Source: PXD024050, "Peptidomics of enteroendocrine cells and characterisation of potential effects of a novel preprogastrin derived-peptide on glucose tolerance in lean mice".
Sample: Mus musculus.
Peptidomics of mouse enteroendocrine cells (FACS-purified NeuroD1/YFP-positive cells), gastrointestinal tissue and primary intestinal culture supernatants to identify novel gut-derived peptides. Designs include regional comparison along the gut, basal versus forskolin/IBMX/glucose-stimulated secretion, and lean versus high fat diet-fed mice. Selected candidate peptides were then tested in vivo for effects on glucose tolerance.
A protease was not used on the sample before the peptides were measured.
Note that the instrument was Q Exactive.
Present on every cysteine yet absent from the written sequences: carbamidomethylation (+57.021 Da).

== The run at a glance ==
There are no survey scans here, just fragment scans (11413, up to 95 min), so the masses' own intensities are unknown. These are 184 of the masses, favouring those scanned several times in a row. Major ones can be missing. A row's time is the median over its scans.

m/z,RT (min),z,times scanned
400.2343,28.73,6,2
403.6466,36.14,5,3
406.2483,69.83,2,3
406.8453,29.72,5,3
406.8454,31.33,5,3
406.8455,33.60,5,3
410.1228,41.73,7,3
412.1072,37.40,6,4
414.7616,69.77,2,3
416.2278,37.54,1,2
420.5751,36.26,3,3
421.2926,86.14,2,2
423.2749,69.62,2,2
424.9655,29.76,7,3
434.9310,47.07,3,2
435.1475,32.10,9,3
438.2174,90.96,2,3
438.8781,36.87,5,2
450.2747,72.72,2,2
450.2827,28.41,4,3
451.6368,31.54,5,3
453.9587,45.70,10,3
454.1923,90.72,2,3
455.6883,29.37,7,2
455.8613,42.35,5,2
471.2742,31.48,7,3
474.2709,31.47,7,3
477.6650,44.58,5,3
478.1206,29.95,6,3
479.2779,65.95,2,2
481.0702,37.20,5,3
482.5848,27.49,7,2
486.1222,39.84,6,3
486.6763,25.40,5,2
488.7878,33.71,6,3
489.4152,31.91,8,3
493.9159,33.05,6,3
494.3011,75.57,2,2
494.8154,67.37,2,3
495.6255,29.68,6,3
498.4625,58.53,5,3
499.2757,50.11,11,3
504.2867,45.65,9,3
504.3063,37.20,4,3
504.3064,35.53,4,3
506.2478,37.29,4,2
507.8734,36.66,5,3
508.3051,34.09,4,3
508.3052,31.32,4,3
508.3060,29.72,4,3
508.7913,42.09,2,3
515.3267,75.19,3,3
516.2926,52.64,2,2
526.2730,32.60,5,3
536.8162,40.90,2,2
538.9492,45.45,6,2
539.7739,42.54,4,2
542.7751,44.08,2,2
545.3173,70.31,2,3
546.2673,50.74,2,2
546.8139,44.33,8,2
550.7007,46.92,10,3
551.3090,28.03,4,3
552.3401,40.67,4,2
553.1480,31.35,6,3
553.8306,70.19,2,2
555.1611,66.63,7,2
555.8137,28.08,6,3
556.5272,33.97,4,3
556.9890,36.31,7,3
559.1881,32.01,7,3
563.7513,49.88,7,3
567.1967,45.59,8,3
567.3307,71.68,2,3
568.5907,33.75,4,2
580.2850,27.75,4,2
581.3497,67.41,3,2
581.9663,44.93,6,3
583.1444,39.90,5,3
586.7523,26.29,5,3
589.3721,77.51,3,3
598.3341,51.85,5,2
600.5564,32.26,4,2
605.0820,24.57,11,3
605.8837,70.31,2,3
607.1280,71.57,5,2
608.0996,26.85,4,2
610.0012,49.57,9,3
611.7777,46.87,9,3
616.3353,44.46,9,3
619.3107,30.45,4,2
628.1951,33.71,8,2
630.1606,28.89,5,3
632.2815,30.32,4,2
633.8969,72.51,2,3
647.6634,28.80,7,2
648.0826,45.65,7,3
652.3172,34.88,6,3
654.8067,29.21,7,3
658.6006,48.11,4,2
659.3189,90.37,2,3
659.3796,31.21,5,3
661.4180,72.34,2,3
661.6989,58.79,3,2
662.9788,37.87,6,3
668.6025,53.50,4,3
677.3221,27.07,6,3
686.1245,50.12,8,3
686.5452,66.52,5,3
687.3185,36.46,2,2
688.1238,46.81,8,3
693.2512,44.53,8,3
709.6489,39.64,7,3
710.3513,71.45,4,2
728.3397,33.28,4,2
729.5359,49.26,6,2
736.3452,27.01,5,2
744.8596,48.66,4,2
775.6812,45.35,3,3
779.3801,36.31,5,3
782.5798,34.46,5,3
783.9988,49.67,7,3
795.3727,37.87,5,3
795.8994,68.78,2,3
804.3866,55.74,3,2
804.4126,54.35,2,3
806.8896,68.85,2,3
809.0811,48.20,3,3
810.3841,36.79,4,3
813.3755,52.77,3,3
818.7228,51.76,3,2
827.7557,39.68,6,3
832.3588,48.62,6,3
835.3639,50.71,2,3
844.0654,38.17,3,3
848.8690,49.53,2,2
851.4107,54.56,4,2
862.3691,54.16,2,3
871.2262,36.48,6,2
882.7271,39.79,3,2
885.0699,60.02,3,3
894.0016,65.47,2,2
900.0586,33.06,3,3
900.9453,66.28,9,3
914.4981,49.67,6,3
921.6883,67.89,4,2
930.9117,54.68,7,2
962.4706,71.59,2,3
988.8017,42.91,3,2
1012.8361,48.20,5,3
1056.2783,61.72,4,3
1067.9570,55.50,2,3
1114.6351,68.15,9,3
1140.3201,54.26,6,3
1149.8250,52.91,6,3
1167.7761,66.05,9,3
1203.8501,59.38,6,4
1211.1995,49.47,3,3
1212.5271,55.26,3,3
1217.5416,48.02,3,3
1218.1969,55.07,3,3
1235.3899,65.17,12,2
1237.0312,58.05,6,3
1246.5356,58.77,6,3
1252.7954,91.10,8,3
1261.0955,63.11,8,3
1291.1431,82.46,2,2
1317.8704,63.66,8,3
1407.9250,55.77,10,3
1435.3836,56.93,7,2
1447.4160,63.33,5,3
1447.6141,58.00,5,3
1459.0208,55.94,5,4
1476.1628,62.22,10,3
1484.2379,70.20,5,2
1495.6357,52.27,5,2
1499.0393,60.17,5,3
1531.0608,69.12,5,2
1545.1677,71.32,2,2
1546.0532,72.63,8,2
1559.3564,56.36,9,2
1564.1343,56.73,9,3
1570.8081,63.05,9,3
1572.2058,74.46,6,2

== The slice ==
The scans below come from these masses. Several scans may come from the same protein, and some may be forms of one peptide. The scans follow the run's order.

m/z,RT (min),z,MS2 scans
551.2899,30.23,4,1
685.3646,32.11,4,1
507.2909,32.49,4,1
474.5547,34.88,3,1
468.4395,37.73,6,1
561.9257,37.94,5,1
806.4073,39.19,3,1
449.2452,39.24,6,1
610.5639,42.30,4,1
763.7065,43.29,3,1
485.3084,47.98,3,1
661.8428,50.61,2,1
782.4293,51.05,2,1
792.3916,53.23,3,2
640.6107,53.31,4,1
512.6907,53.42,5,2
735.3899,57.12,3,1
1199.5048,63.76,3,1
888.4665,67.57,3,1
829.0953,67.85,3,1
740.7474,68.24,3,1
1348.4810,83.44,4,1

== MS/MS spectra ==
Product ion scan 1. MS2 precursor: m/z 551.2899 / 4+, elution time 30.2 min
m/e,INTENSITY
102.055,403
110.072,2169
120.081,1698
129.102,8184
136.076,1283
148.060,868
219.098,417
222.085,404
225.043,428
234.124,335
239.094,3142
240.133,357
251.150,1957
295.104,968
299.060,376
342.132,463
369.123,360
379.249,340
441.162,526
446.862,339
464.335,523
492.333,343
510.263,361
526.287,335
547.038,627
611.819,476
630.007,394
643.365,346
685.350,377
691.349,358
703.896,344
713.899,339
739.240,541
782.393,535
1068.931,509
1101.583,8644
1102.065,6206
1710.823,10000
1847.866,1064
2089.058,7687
Candidate peptides:
#1 IKLHPEDFPEKEKKTYAE | probable, 90%
From: NADH dehydrogenase [ubiquinone] 1 subunit C2 (Ndufc2, Q9CQ54)
What each peak is: 102.055 is imm. E, 110.072 is imm. H, 120.081 is imm. F, 136.076 is imm. Y, 148.060 is y1, 219.098 is y2, 251.150 is int(LH), 342.132 is int(PED), 464.335 is a4, 492.333 is b4, 547.038 is precursor-NH3++++, 611.819 is y10++, 685.350 is y11++, 1710.823 is y14, 1847.866 is y15, 2089.058 is y17

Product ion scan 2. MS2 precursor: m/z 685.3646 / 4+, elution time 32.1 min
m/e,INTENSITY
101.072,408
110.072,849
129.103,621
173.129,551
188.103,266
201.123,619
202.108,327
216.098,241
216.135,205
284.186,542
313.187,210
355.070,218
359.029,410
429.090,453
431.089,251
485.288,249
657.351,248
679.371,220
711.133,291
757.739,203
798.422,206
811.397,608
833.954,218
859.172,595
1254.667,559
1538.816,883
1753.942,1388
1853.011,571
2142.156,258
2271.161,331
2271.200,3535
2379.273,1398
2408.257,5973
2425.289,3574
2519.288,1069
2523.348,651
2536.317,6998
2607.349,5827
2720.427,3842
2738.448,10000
Candidate peptides:
#1 NTVEANMRKRRKEATSVLGEHQAL | outside chance, 35%
#2 KGEIKDGLEVMLSVPKRANDAMHLS | outside chance, 20%
From: Glutamate--cysteine ligase catalytic subunit (Gclc, P97494), if the peptide is right
What each peak is, taking the likeliest candidate: 101.072 is imm. Q, 110.072 is imm. H, 173.129 is int(TV-CO), 188.103 is a2, 201.123 is int(TV), 216.098 is b2, 313.187 is y3-H2O, 757.739 is b20+++, 833.954 is b14-H2O++, 1538.816 is y14, 2142.156 is b19, 2271.200 is b20, 2408.257 is b21, 2519.288 is b22-NH3, 2523.348 is y22, 2536.317 is b22, 2607.349 is b23, 2738.448 is precursor

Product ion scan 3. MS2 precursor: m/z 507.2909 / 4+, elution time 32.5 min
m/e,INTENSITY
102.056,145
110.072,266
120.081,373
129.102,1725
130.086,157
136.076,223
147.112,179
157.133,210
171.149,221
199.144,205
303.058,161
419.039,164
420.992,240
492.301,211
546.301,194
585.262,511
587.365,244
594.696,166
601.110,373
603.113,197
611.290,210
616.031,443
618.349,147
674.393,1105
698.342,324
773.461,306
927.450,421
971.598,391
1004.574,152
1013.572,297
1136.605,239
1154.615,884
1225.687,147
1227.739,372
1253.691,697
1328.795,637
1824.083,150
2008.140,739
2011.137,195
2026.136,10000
Candidate peptides:
#1 SDRPELTGAKVVVSGGRGLK | secure, 99%
From: Electron transfer flavoprotein subunit alpha, mitochondrial (Etfa, Q99LC5)
What each peak is: 102.056 is imm. E, 129.102 is y1-H2O, 130.086 is y1-NH3, 147.112 is y1, 585.262 is b5, 587.365 is y6, 674.393 is y7, 698.342 is b6, 773.461 is y8, 927.450 is b9, 971.598 is y10, 1013.572 is precursor++, 1136.605 is b11-H2O, 1154.615 is b11, 1225.687 is a12, 1253.691 is b12, 1328.795 is y14, 1824.083 is y18, 2026.136 is precursor

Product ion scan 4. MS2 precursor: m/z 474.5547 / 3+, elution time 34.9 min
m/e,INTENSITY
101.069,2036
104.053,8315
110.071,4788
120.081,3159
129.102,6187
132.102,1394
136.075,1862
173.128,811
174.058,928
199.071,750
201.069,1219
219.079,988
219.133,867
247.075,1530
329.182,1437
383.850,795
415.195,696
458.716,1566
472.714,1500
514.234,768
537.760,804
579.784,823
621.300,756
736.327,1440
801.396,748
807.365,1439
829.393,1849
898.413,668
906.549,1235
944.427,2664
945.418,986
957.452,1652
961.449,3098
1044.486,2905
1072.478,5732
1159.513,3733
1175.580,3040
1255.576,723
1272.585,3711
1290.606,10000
Candidate peptides:
#1 MDTTFRDAHQSL | probable, 90%
From: Pyruvate carboxylase, mitochondrial (Pc, Q05920)
What each peak is: 104.053 is imm. M, 110.071 is imm. H, 120.081 is imm. F, 132.102 is y1, 219.079 is a2, 219.133 is y2, 247.075 is b2, 329.182 is y3-H2O, 579.784 is y10-NH3++, 1175.580 is y10, 1272.585 is y11-H2O, 1290.606 is y11

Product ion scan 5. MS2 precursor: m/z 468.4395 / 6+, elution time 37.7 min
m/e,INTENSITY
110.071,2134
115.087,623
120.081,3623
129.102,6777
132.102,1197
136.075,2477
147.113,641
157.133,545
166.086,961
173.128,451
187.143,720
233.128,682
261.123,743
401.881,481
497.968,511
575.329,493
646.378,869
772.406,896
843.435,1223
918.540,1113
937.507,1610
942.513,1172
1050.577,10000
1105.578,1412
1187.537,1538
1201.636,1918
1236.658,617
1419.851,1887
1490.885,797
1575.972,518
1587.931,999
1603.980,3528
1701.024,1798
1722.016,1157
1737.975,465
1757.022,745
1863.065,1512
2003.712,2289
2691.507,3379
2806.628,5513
Candidate peptides:
#1 LATRVRTHDLKKIAPYVAHNFNKL | probable, 90%
From: Pyruvate carboxylase, mitochondrial (Pc, Q05920)
What each peak is: 110.071 is imm. H, 120.081 is imm. F, 132.102 is y1, 136.075 is imm. Y, 157.133 is a2, 233.128 is int(PY-CO), 261.123 is int(PY), 646.378 is b11++, 772.406 is y6, 843.435 is y7, 942.513 is y8, 1050.577 is b9, 1105.578 is y9, 1419.851 is b12, 1575.972 is a14, 1603.980 is b14, 1701.024 is b15

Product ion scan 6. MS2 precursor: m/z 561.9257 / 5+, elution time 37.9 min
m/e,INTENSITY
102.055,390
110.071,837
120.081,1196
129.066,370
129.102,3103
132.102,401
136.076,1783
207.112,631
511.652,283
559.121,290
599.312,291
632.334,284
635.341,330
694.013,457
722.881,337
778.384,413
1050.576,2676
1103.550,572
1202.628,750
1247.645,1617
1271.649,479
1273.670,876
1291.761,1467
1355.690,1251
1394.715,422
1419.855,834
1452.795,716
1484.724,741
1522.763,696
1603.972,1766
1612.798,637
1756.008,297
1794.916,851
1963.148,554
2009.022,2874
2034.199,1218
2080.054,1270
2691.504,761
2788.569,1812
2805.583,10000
Same neutral mass as scan 5, in a different charge state and at about the same time. Recurring here: that scan's b9, b12, b14 and y1.
Candidate peptides:
#1 LATRVRTHDLKKIAPYVAHNFNKL | probable, 90%
From: Pyruvate carboxylase, mitochondrial (Pc, Q05920)
What each peak is: 110.071 is imm. H, 120.081 is imm. F, 132.102 is y1, 136.076 is imm. Y, 511.652 is b13+++, 635.341 is y5, 1050.576 is b9, 1202.628 is y10, 1273.670 is y11, 1291.761 is b11, 1419.855 is b12, 1603.972 is b14, 1756.008 is y15, 1963.148 is b17, 2034.199 is b18, 2805.583 is precursor

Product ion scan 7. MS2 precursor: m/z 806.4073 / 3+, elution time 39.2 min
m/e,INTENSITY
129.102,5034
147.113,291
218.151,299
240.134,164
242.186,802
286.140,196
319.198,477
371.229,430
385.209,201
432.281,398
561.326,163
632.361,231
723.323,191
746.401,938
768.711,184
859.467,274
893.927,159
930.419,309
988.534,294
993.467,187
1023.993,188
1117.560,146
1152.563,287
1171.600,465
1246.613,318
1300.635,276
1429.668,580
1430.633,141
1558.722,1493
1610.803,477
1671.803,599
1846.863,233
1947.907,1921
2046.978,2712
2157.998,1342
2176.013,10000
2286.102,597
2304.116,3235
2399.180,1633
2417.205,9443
Candidate peptides:
#1 IKEVTERAEDEEEINAELTAK | secure, 99%
From: Myosin-1 (Myh1, Q5SX40) (or a close relative)
What each peak is: 129.102 is y1-H2O, 147.113 is y1, 218.151 is y2, 242.186 is b2, 319.198 is y3, 371.229 is b3, 432.281 is y4, 561.326 is y5, 632.361 is y6, 746.401 is y7, 768.711 is y20+++, 988.534 is y9, 993.467 is b17++, 1023.993 is y18++, 1152.563 is y20++, 1171.600 is b10, 1246.613 is y11, 1300.635 is b11, 1429.668 is b12, 1558.722 is b13, 1671.803 is b14, 1846.863 is y16, 1947.907 is y17, 2046.978 is y18, 2157.998 is y19-H2O, 2176.013 is y19, 2286.102 is y20-H2O, 2304.116 is y20, 2417.205 is precursor

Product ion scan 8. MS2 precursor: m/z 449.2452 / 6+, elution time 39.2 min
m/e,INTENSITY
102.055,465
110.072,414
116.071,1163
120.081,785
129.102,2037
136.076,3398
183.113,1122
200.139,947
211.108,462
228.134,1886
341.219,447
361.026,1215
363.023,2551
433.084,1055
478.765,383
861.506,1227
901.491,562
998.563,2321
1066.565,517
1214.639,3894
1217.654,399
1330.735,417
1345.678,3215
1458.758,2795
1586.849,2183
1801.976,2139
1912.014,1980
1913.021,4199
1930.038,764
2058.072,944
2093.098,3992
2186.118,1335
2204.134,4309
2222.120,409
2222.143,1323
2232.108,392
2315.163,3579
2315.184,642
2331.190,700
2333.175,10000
Candidate peptides:
#1 LNLQEYQSKKLMSEHGVRVQRF | probable, 90%
From: Succinate--CoA ligase [GDP-forming] subunit beta, mitochondrial (Suclg2, Q9Z2I8)
What each peak is: 102.055 is imm. E, 110.072 is imm. H, 120.081 is imm. F, 136.076 is imm. Y, 200.139 is a2, 211.108 is b2-NH3, 228.134 is b2, 341.219 is b3, 861.506 is y7, 901.491 is y15++, 998.563 is y8, 1214.639 is y10, 1345.678 is y11, 1458.758 is y12, 1586.849 is y13, 1801.976 is y15, 1912.014 is y16-H2O, 1913.021 is y16-NH3, 1930.038 is y16, 2093.098 is y17, 2204.134 is y18-H2O, 2222.143 is y18, 2333.175 is y19-NH3

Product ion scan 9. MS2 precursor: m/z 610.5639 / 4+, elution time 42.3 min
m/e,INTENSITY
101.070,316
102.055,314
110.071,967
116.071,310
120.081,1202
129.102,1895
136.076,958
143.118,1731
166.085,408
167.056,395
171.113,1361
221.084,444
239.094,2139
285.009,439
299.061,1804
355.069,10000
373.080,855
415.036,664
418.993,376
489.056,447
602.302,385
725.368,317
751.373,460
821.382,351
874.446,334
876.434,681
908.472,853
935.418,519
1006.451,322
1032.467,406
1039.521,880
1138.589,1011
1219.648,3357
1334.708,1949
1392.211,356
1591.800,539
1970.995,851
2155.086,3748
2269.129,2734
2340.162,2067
Candidate peptides:
#1 VANPSHLEAADPVVMGKTKAEQF | secure, 99%
From: 2-oxoglutarate dehydrogenase complex component E1 (Ogdh, Q60597)
What each peak is: 101.070 is imm. Q, 102.055 is imm. E, 110.071 is imm. H, 120.081 is imm. F, 143.118 is a2, 166.085 is y1, 171.113 is b2, 725.368 is y13++, 908.472 is y8, 1039.521 is y9, 1138.589 is y10, 1219.648 is y11-H2O, 1334.708 is y12, 1591.800 is y15, 1970.995 is y18, 2155.086 is y20, 2269.129 is y21, 2340.162 is y22

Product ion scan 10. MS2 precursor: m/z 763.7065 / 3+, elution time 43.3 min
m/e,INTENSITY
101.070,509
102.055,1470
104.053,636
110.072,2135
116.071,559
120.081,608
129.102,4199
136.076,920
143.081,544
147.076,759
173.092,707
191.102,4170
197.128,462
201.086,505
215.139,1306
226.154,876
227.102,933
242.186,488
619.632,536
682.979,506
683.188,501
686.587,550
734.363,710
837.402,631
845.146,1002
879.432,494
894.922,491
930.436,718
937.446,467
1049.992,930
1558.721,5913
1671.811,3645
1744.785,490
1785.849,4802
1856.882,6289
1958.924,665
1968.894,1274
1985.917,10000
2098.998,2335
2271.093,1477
Compared with scan 7, this peptide measures about 128.10 Da lighter. Shared peaks include that scan's b2, b13 and b14. Shifted by that mass: that scan's y3 to 191.102 (y2 here).
Candidate peptides:
#1 IKEVTERAEDEEEINAELTA | probable, 90%
From: Myosin-1 (Myh1, Q5SX40) (or a close relative)
What each peak is: 102.055 is imm. E, 173.092 is y2-H2O, 191.102 is y2, 197.128 is int(LT-H2O), 201.086 is int(AE), 215.139 is int(LT), 242.186 is b2, 1049.992 is b18++, 1558.721 is b13, 1671.811 is b14, 1785.849 is b15, 1856.882 is b16, 1968.894 is b17-NH3, 1985.917 is b17, 2098.998 is b18

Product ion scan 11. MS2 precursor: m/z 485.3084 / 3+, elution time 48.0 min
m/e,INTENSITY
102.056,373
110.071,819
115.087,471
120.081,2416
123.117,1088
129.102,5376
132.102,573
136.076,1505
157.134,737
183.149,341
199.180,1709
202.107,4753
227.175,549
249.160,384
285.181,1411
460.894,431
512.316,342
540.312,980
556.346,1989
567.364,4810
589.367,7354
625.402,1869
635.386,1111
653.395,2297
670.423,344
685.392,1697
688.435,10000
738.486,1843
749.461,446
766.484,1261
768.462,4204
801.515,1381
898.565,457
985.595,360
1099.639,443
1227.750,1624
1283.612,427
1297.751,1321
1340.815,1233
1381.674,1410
Candidate peptides:
#1 LLKNSPLVSRLTL | secure, 99%
From: Malate dehydrogenase, mitochondrial (Mdh2, P08249)
What each peak is: 132.102 is y1, 199.180 is a2, 227.175 is b2, 556.346 is b5, 589.367 is y5, 625.402 is a6, 635.386 is b6-H2O, 653.395 is b6, 670.423 is y6-H2O, 688.435 is y6, 738.486 is a7, 749.461 is b7-NH3, 766.484 is b7, 801.515 is y7, 898.565 is y8, 985.595 is y9, 1099.639 is y10, 1227.750 is y11, 1340.815 is y12

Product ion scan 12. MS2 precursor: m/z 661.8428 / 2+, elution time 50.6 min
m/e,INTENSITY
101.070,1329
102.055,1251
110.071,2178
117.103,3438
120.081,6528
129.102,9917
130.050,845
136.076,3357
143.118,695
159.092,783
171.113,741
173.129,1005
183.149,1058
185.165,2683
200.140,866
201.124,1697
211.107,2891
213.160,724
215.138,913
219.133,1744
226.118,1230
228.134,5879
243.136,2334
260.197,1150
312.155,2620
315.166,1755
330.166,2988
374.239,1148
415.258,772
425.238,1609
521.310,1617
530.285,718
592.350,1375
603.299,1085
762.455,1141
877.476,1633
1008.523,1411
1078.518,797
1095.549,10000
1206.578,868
Candidate peptides:
#1 VQSMDVAAFNKI | secure, 99%
From: Elongation factor 1-beta (Eef1b, O70251)
What each peak is: 101.070 is imm. Q, 120.081 is imm. F, 143.118 is int(VA-CO), 171.113 is int(VA), 200.140 is a2, 211.107 is b2-NH3, 228.134 is b2, 260.197 is y2, 315.166 is b3, 374.239 is y3, 521.310 is y4, 592.350 is y5, 603.299 is y11-H2O++, 762.455 is y7, 877.476 is y8, 1008.523 is y9, 1078.518 is y10-NH3, 1095.549 is y10, 1206.578 is y11-NH3

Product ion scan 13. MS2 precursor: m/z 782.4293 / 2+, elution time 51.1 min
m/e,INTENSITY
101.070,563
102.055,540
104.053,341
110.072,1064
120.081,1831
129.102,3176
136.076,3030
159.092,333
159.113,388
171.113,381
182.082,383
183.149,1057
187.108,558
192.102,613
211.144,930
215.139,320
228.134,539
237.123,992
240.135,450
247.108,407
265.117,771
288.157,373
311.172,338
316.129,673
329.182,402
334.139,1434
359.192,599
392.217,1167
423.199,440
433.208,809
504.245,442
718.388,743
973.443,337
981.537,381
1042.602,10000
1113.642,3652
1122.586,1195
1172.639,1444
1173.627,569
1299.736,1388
Candidate peptides:
#1 YTSVAPVLRGQPIY | probable, 90%
From: Polypyrimidine tract-binding protein 1 (Ptbp1, P17225)
What each peak is: 101.070 is imm. Q, 136.076 is imm. Y, 159.113 is int(SV-CO), 171.113 is int(VA), 182.082 is y1, 183.149 is int(PI-CO), 187.108 is int(SV), 211.144 is int(PI), 237.123 is a2, 247.108 is b2-H2O, 265.117 is b2, 288.157 is int(TSV), 334.139 is b3-H2O, 359.192 is int(TSVA), 392.217 is y3, 433.208 is b4-H2O, 504.245 is b5-H2O, 718.388 is b7, 1042.602 is y9, 1113.642 is y10, 1172.639 is b11, 1299.736 is y12

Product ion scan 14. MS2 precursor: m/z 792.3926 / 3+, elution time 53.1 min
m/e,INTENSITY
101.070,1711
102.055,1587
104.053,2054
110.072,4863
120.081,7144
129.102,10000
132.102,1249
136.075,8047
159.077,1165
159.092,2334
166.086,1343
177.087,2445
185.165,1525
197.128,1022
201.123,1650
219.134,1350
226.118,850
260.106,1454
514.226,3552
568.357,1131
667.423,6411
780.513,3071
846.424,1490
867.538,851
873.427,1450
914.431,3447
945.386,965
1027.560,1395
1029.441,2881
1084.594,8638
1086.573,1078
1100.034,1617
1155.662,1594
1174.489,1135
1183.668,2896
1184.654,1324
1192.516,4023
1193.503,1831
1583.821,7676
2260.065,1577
Candidate peptides:
#1 ARVALVLSGCGVYDGTEIHEASA | probable, 90%
From: Glutamine amidotransferase-like class 1 domain-containing protein 3, mitochondrial (Gatd3, Q9D172)
What each peak is: 102.055 is imm. E, 110.072 is imm. H, 136.075 is imm. Y, 159.077 is y2-H2O, 177.087 is y2, 201.123 is int(LS), 514.226 is y5, 867.538 is b9, 914.431 is y9, 1027.560 is b10, 1029.441 is y10, 1084.594 is b11, 1100.034 is b21++, 1155.662 is a12, 1174.489 is y11-H2O, 1183.668 is b12, 1192.516 is y11

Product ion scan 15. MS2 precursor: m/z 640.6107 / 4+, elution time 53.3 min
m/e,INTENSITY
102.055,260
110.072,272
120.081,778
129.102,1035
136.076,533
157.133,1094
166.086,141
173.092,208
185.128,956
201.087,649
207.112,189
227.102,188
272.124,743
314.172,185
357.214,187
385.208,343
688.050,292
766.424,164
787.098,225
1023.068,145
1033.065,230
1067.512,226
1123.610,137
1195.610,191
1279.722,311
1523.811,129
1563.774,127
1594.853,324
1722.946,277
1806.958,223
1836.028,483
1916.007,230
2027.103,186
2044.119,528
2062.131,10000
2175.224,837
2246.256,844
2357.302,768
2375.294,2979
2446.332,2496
Candidate peptides:
#1 IAEAIPELKASIKKGEDFVKNMK | secure, 99%
From: Malate dehydrogenase, mitochondrial (Mdh2, P08249)
What each peak is: 102.055 is imm. E, 120.081 is imm. F, 129.102 is y1-H2O, 157.133 is a2, 173.092 is int(AE-CO), 185.128 is b2, 201.087 is int(AE), 227.102 is int(PE), 272.124 is int(AEA), 314.172 is b3, 357.214 is a4, 385.208 is b4, 688.050 is y18+++, 766.424 is y6, 1023.068 is y18-NH3++, 1067.512 is y9, 1123.610 is y20++, 1195.610 is y10, 1523.811 is y13, 1594.853 is y14, 1722.946 is y15, 1836.028 is y16, 2044.119 is y18-H2O, 2062.131 is y18, 2175.224 is y19, 2246.256 is y20, 2357.302 is y21-H2O, 2375.294 is y21, 2446.332 is y22

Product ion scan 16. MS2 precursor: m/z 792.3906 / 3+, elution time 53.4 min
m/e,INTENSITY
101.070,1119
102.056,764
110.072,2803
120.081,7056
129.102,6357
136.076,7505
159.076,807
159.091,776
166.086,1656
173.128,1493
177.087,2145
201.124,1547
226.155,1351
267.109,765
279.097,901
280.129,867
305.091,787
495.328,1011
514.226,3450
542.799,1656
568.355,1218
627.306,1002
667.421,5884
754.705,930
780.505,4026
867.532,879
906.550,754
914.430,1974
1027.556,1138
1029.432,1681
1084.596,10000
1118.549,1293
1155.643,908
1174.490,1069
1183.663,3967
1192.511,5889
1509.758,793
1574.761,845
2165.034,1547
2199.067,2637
The same precursor as scan 14 and at about the same time. Shared peaks include scan 14's b10, b11, b12, y2, y5, y9, y10 and y11.
Candidate peptides:
#1 ARVALVLSGCGVYDGTEIHEASA | probable, 90%
From: Glutamine amidotransferase-like class 1 domain-containing protein 3, mitochondrial (Gatd3, Q9D172)
What each peak is: 102.056 is imm. E, 110.072 is imm. H, 136.076 is imm. Y, 159.076 is y2-H2O, 173.128 is int(LS-CO), 177.087 is y2, 201.124 is int(LS), 267.109 is int(HE), 279.097 is int(YD), 305.091 is int(SGC), 514.226 is y5, 542.799 is b11++, 627.306 is y6, 867.532 is b9, 914.430 is y9, 1027.556 is b10, 1029.432 is y10, 1084.596 is b11, 1174.490 is y11-H2O, 1183.663 is b12, 1192.511 is y11, 2199.067 is b21

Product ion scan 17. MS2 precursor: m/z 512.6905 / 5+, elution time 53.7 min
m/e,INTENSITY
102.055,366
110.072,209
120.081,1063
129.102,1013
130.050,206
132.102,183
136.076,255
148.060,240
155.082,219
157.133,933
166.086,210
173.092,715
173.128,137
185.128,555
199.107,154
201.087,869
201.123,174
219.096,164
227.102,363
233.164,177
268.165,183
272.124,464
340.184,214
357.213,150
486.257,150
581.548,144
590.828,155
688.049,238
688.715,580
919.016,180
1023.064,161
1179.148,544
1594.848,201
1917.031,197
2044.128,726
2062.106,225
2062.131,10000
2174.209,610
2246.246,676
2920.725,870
Same neutral mass as scan 15, in a different charge state and at about the same time. The peaks in common include that scan's b2, y14, y18, y18+++ and y20.
Candidate peptides:
#1 IAEAIPELKASIKKGEDFVKNMK | uncertain, 60%
From: Malate dehydrogenase, mitochondrial (Mdh2, P08249), if the peptide is right
What each peak is: 102.055 is imm. E, 120.081 is imm. F, 129.102 is y1-H2O, 157.133 is a2, 173.092 is int(AE-CO), 173.128 is int(SI-CO), 185.128 is b2, 199.107 is int(PE-CO), 201.087 is int(AE), 201.123 is int(SI), 227.102 is int(PE), 272.124 is int(AEA), 340.184 is int(IPE), 688.049 is y18+++, 1023.064 is y18-NH3++, 1179.148 is y21-H2O++, 1594.848 is y14, 2044.128 is y18-H2O, 2062.131 is y18, 2246.246 is y20

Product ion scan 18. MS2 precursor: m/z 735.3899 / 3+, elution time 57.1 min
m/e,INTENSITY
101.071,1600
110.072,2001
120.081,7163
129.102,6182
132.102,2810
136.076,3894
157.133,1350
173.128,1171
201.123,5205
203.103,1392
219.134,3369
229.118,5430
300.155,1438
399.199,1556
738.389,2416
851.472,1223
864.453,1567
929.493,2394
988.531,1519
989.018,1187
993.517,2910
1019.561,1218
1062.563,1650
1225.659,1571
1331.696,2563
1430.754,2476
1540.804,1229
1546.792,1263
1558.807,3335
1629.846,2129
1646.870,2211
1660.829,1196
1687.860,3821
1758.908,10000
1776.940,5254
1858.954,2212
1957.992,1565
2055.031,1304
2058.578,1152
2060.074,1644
Candidate peptides:
#1 VEAQPNVDKLVEDHLAVQSL | probable, 90%
From: 2-oxoglutarate dehydrogenase complex component E1 (Ogdh, Q60597)
What each peak is: 101.071 is imm. Q, 110.072 is imm. H, 132.102 is y1, 201.123 is a2, 219.134 is y2, 229.118 is b2, 300.155 is b3, 864.453 is y8-H2O, 929.493 is b17++, 988.531 is y18++, 993.517 is b18++, 1687.860 is b15, 1758.908 is b16, 1776.940 is y16, 2055.031 is b19-H2O

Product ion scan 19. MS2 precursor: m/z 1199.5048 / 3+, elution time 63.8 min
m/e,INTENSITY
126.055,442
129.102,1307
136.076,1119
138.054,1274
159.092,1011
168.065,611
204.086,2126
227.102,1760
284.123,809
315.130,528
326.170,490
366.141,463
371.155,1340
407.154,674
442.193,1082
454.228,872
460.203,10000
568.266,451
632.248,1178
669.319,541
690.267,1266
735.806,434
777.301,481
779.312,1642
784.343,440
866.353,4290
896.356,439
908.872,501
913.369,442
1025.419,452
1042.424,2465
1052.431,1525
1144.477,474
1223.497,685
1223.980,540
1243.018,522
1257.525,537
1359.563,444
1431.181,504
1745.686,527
Candidate peptides: unassigned

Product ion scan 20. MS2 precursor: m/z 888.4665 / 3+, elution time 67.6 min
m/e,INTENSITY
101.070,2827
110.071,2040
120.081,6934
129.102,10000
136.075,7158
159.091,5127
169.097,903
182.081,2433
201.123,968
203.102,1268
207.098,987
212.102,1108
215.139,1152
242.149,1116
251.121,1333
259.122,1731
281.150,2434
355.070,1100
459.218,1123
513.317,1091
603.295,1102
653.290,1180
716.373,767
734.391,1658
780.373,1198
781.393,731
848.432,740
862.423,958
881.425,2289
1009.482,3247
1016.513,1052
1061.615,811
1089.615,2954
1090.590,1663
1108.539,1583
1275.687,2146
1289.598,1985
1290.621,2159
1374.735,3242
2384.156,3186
Candidate peptides:
#1 MFQTLIQKVWVPMKPYYTQVY | probable, 90%
From: ATP synthase F(0) complex subunit j, mitochondrial (Atp5mj, P56379)
What each peak is: 101.070 is imm. Q, 120.081 is imm. F, 136.075 is imm. Y, 159.091 is imm. W, 182.081 is y1, 215.139 is int(TL), 242.149 is int(IQ), 251.121 is a2, 281.150 is y2, 513.317 is int(KVWV), 603.295 is b5-H2O, 653.290 is int(PYYTQ), 734.391 is b6, 780.373 is int(PMKPYY), 1061.615 is a9, 1089.615 is b9, 1275.687 is b10

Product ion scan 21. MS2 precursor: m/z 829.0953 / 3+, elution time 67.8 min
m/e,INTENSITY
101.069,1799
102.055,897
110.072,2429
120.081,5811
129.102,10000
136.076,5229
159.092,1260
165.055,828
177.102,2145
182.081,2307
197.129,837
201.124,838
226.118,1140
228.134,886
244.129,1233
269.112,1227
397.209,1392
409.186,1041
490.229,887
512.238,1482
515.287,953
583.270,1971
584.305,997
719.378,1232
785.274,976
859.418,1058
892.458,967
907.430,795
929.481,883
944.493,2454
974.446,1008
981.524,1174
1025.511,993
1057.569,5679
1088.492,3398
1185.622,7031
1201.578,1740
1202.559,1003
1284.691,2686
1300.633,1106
Candidate peptides:
#1 GFGDLKTPAGLQVLNDYLADKSY | secure, 99%
From: Elongation factor 1-beta (Eef1b, O70251)
What each peak is: 120.081 is imm. F, 136.076 is imm. Y, 177.102 is a2, 182.081 is y1, 226.118 is int(PAG), 228.134 is int(QV), 244.129 is int(DK), 269.112 is y2, 397.209 is y3, 490.229 is b5, 512.238 is y4, 583.270 is y5, 584.305 is b12-H2O++, 719.378 is b7, 859.418 is y7, 944.493 is b10, 974.446 is y8, 1057.569 is b11, 1088.492 is y9, 1185.622 is b12, 1201.578 is y10, 1284.691 is b13, 1300.633 is y11

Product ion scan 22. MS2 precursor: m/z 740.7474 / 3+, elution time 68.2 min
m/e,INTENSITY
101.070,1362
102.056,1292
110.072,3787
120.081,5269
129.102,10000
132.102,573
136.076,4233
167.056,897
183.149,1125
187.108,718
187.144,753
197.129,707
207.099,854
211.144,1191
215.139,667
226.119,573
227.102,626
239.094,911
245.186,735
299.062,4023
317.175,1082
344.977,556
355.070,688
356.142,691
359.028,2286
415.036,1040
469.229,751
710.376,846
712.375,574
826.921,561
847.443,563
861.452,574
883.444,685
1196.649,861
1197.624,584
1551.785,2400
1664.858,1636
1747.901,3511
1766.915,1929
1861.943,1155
Candidate peptides:
#1 VAQHDAYKGLLPEELTPLIL | probable, 90%
From: Electron transfer flavoprotein subunit alpha, mitochondrial (Etfa, Q99LC5)
What each peak is: 101.070 is imm. Q, 102.056 is imm. E, 110.072 is imm. H, 132.102 is y1, 136.076 is imm. Y, 245.186 is y2, 469.229 is int(LPEE), 883.444 is b16++, 1196.649 is b11, 1551.785 is b14, 1664.858 is b15, 1747.901 is b16-H2O

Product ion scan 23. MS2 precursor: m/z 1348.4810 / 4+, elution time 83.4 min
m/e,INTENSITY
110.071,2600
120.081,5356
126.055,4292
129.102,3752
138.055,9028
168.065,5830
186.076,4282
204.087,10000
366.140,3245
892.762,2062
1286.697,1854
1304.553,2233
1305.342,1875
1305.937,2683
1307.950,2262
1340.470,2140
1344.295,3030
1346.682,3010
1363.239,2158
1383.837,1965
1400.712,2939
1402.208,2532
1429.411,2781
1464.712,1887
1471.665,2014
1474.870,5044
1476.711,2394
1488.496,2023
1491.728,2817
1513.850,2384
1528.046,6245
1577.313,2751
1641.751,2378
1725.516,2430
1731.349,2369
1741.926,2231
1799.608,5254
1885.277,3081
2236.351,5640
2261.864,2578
Candidate peptides: unassigned

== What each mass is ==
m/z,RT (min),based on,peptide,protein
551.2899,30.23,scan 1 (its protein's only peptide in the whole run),IKLHPEDFPEKEKKTYAE,Ndufc2 (rests on one peptide)
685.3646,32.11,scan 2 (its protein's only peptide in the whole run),NTVEANMRKRRKEATSVLGEHQAL (only a guess),"Gclc, if the peptide is right (rests on one peptide)"
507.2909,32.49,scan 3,SDRPELTGAKVVVSGGRGLK,Etfa
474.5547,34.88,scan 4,MDTTFRDAHQSL,Pc
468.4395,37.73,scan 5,LATRVRTHDLKKIAPYVAHNFNKL,Pc
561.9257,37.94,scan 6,LATRVRTHDLKKIAPYVAHNFNKL,Pc
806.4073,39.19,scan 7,IKEVTERAEDEEEINAELTAK,Myh1 (or a close relative)
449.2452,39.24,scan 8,LNLQEYQSKKLMSEHGVRVQRF,Suclg2
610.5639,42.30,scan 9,VANPSHLEAADPVVMGKTKAEQF,Ogdh
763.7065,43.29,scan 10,IKEVTERAEDEEEINAELTA,Myh1 (or a close relative)
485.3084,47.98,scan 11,LLKNSPLVSRLTL,Mdh2
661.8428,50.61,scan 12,VQSMDVAAFNKI,Eef1b
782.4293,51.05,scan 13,YTSVAPVLRGQPIY,Ptbp1
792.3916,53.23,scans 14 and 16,ARVALVLSGCGVYDGTEIHEASA,Gatd3
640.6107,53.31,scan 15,IAEAIPELKASIKKGEDFVKNMK,Mdh2
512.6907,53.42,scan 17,IAEAIPELKASIKKGEDFVKNMK (uncertain),"Mdh2, if the peptide is right"
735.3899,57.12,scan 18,VEAQPNVDKLVEDHLAVQSL,Ogdh
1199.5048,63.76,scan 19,no label,-
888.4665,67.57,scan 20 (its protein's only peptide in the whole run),MFQTLIQKVWVPMKPYYTQVY,Atp5mj (rests on one peptide)
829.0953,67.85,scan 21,GFGDLKTPAGLQVLNDYLADKSY,Eef1b
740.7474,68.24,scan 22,VAQHDAYKGLLPEELTPLIL,Etfa
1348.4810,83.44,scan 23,no label,-

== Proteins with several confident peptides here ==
- Scans 3 and 22: 2 peptides of Electron transfer flavoprotein subunit alpha, mitochondrial (Etfa, Q99LC5). These scans cover residues 78-97 and 207-226 of its 333 residues.
- Scans 4, 5 and 6: 2 peptides of Pyruvate carboxylase, mitochondrial (Pc, Q05920). These scans cover residues 566-601 of its 1178 residues.
- Scans 7 and 10: 2 peptides of Myosin-1 (Myh1, Q5SX40). These scans cover residues 926-946 of its 1942 residues. Each could also come from a close relative.
- Scans 9 and 18: 2 peptides of 2-oxoglutarate dehydrogenase complex component E1 (Ogdh, Q60597). These scans cover residues 114-133 and 371-393 of its 1023 residues.
- Scans 11 and 15: 2 peptides of Malate dehydrogenase, mitochondrial (Mdh2, P08249). These scans cover residues 43-55 and 316-338 of its 338 residues. Scan 17 may belong here too.
- Scans 12 and 21: 2 peptides of Elongation factor 1-beta (Eef1b, O70251). These scans cover residues 2-24 and 214-225 of its 225 residues.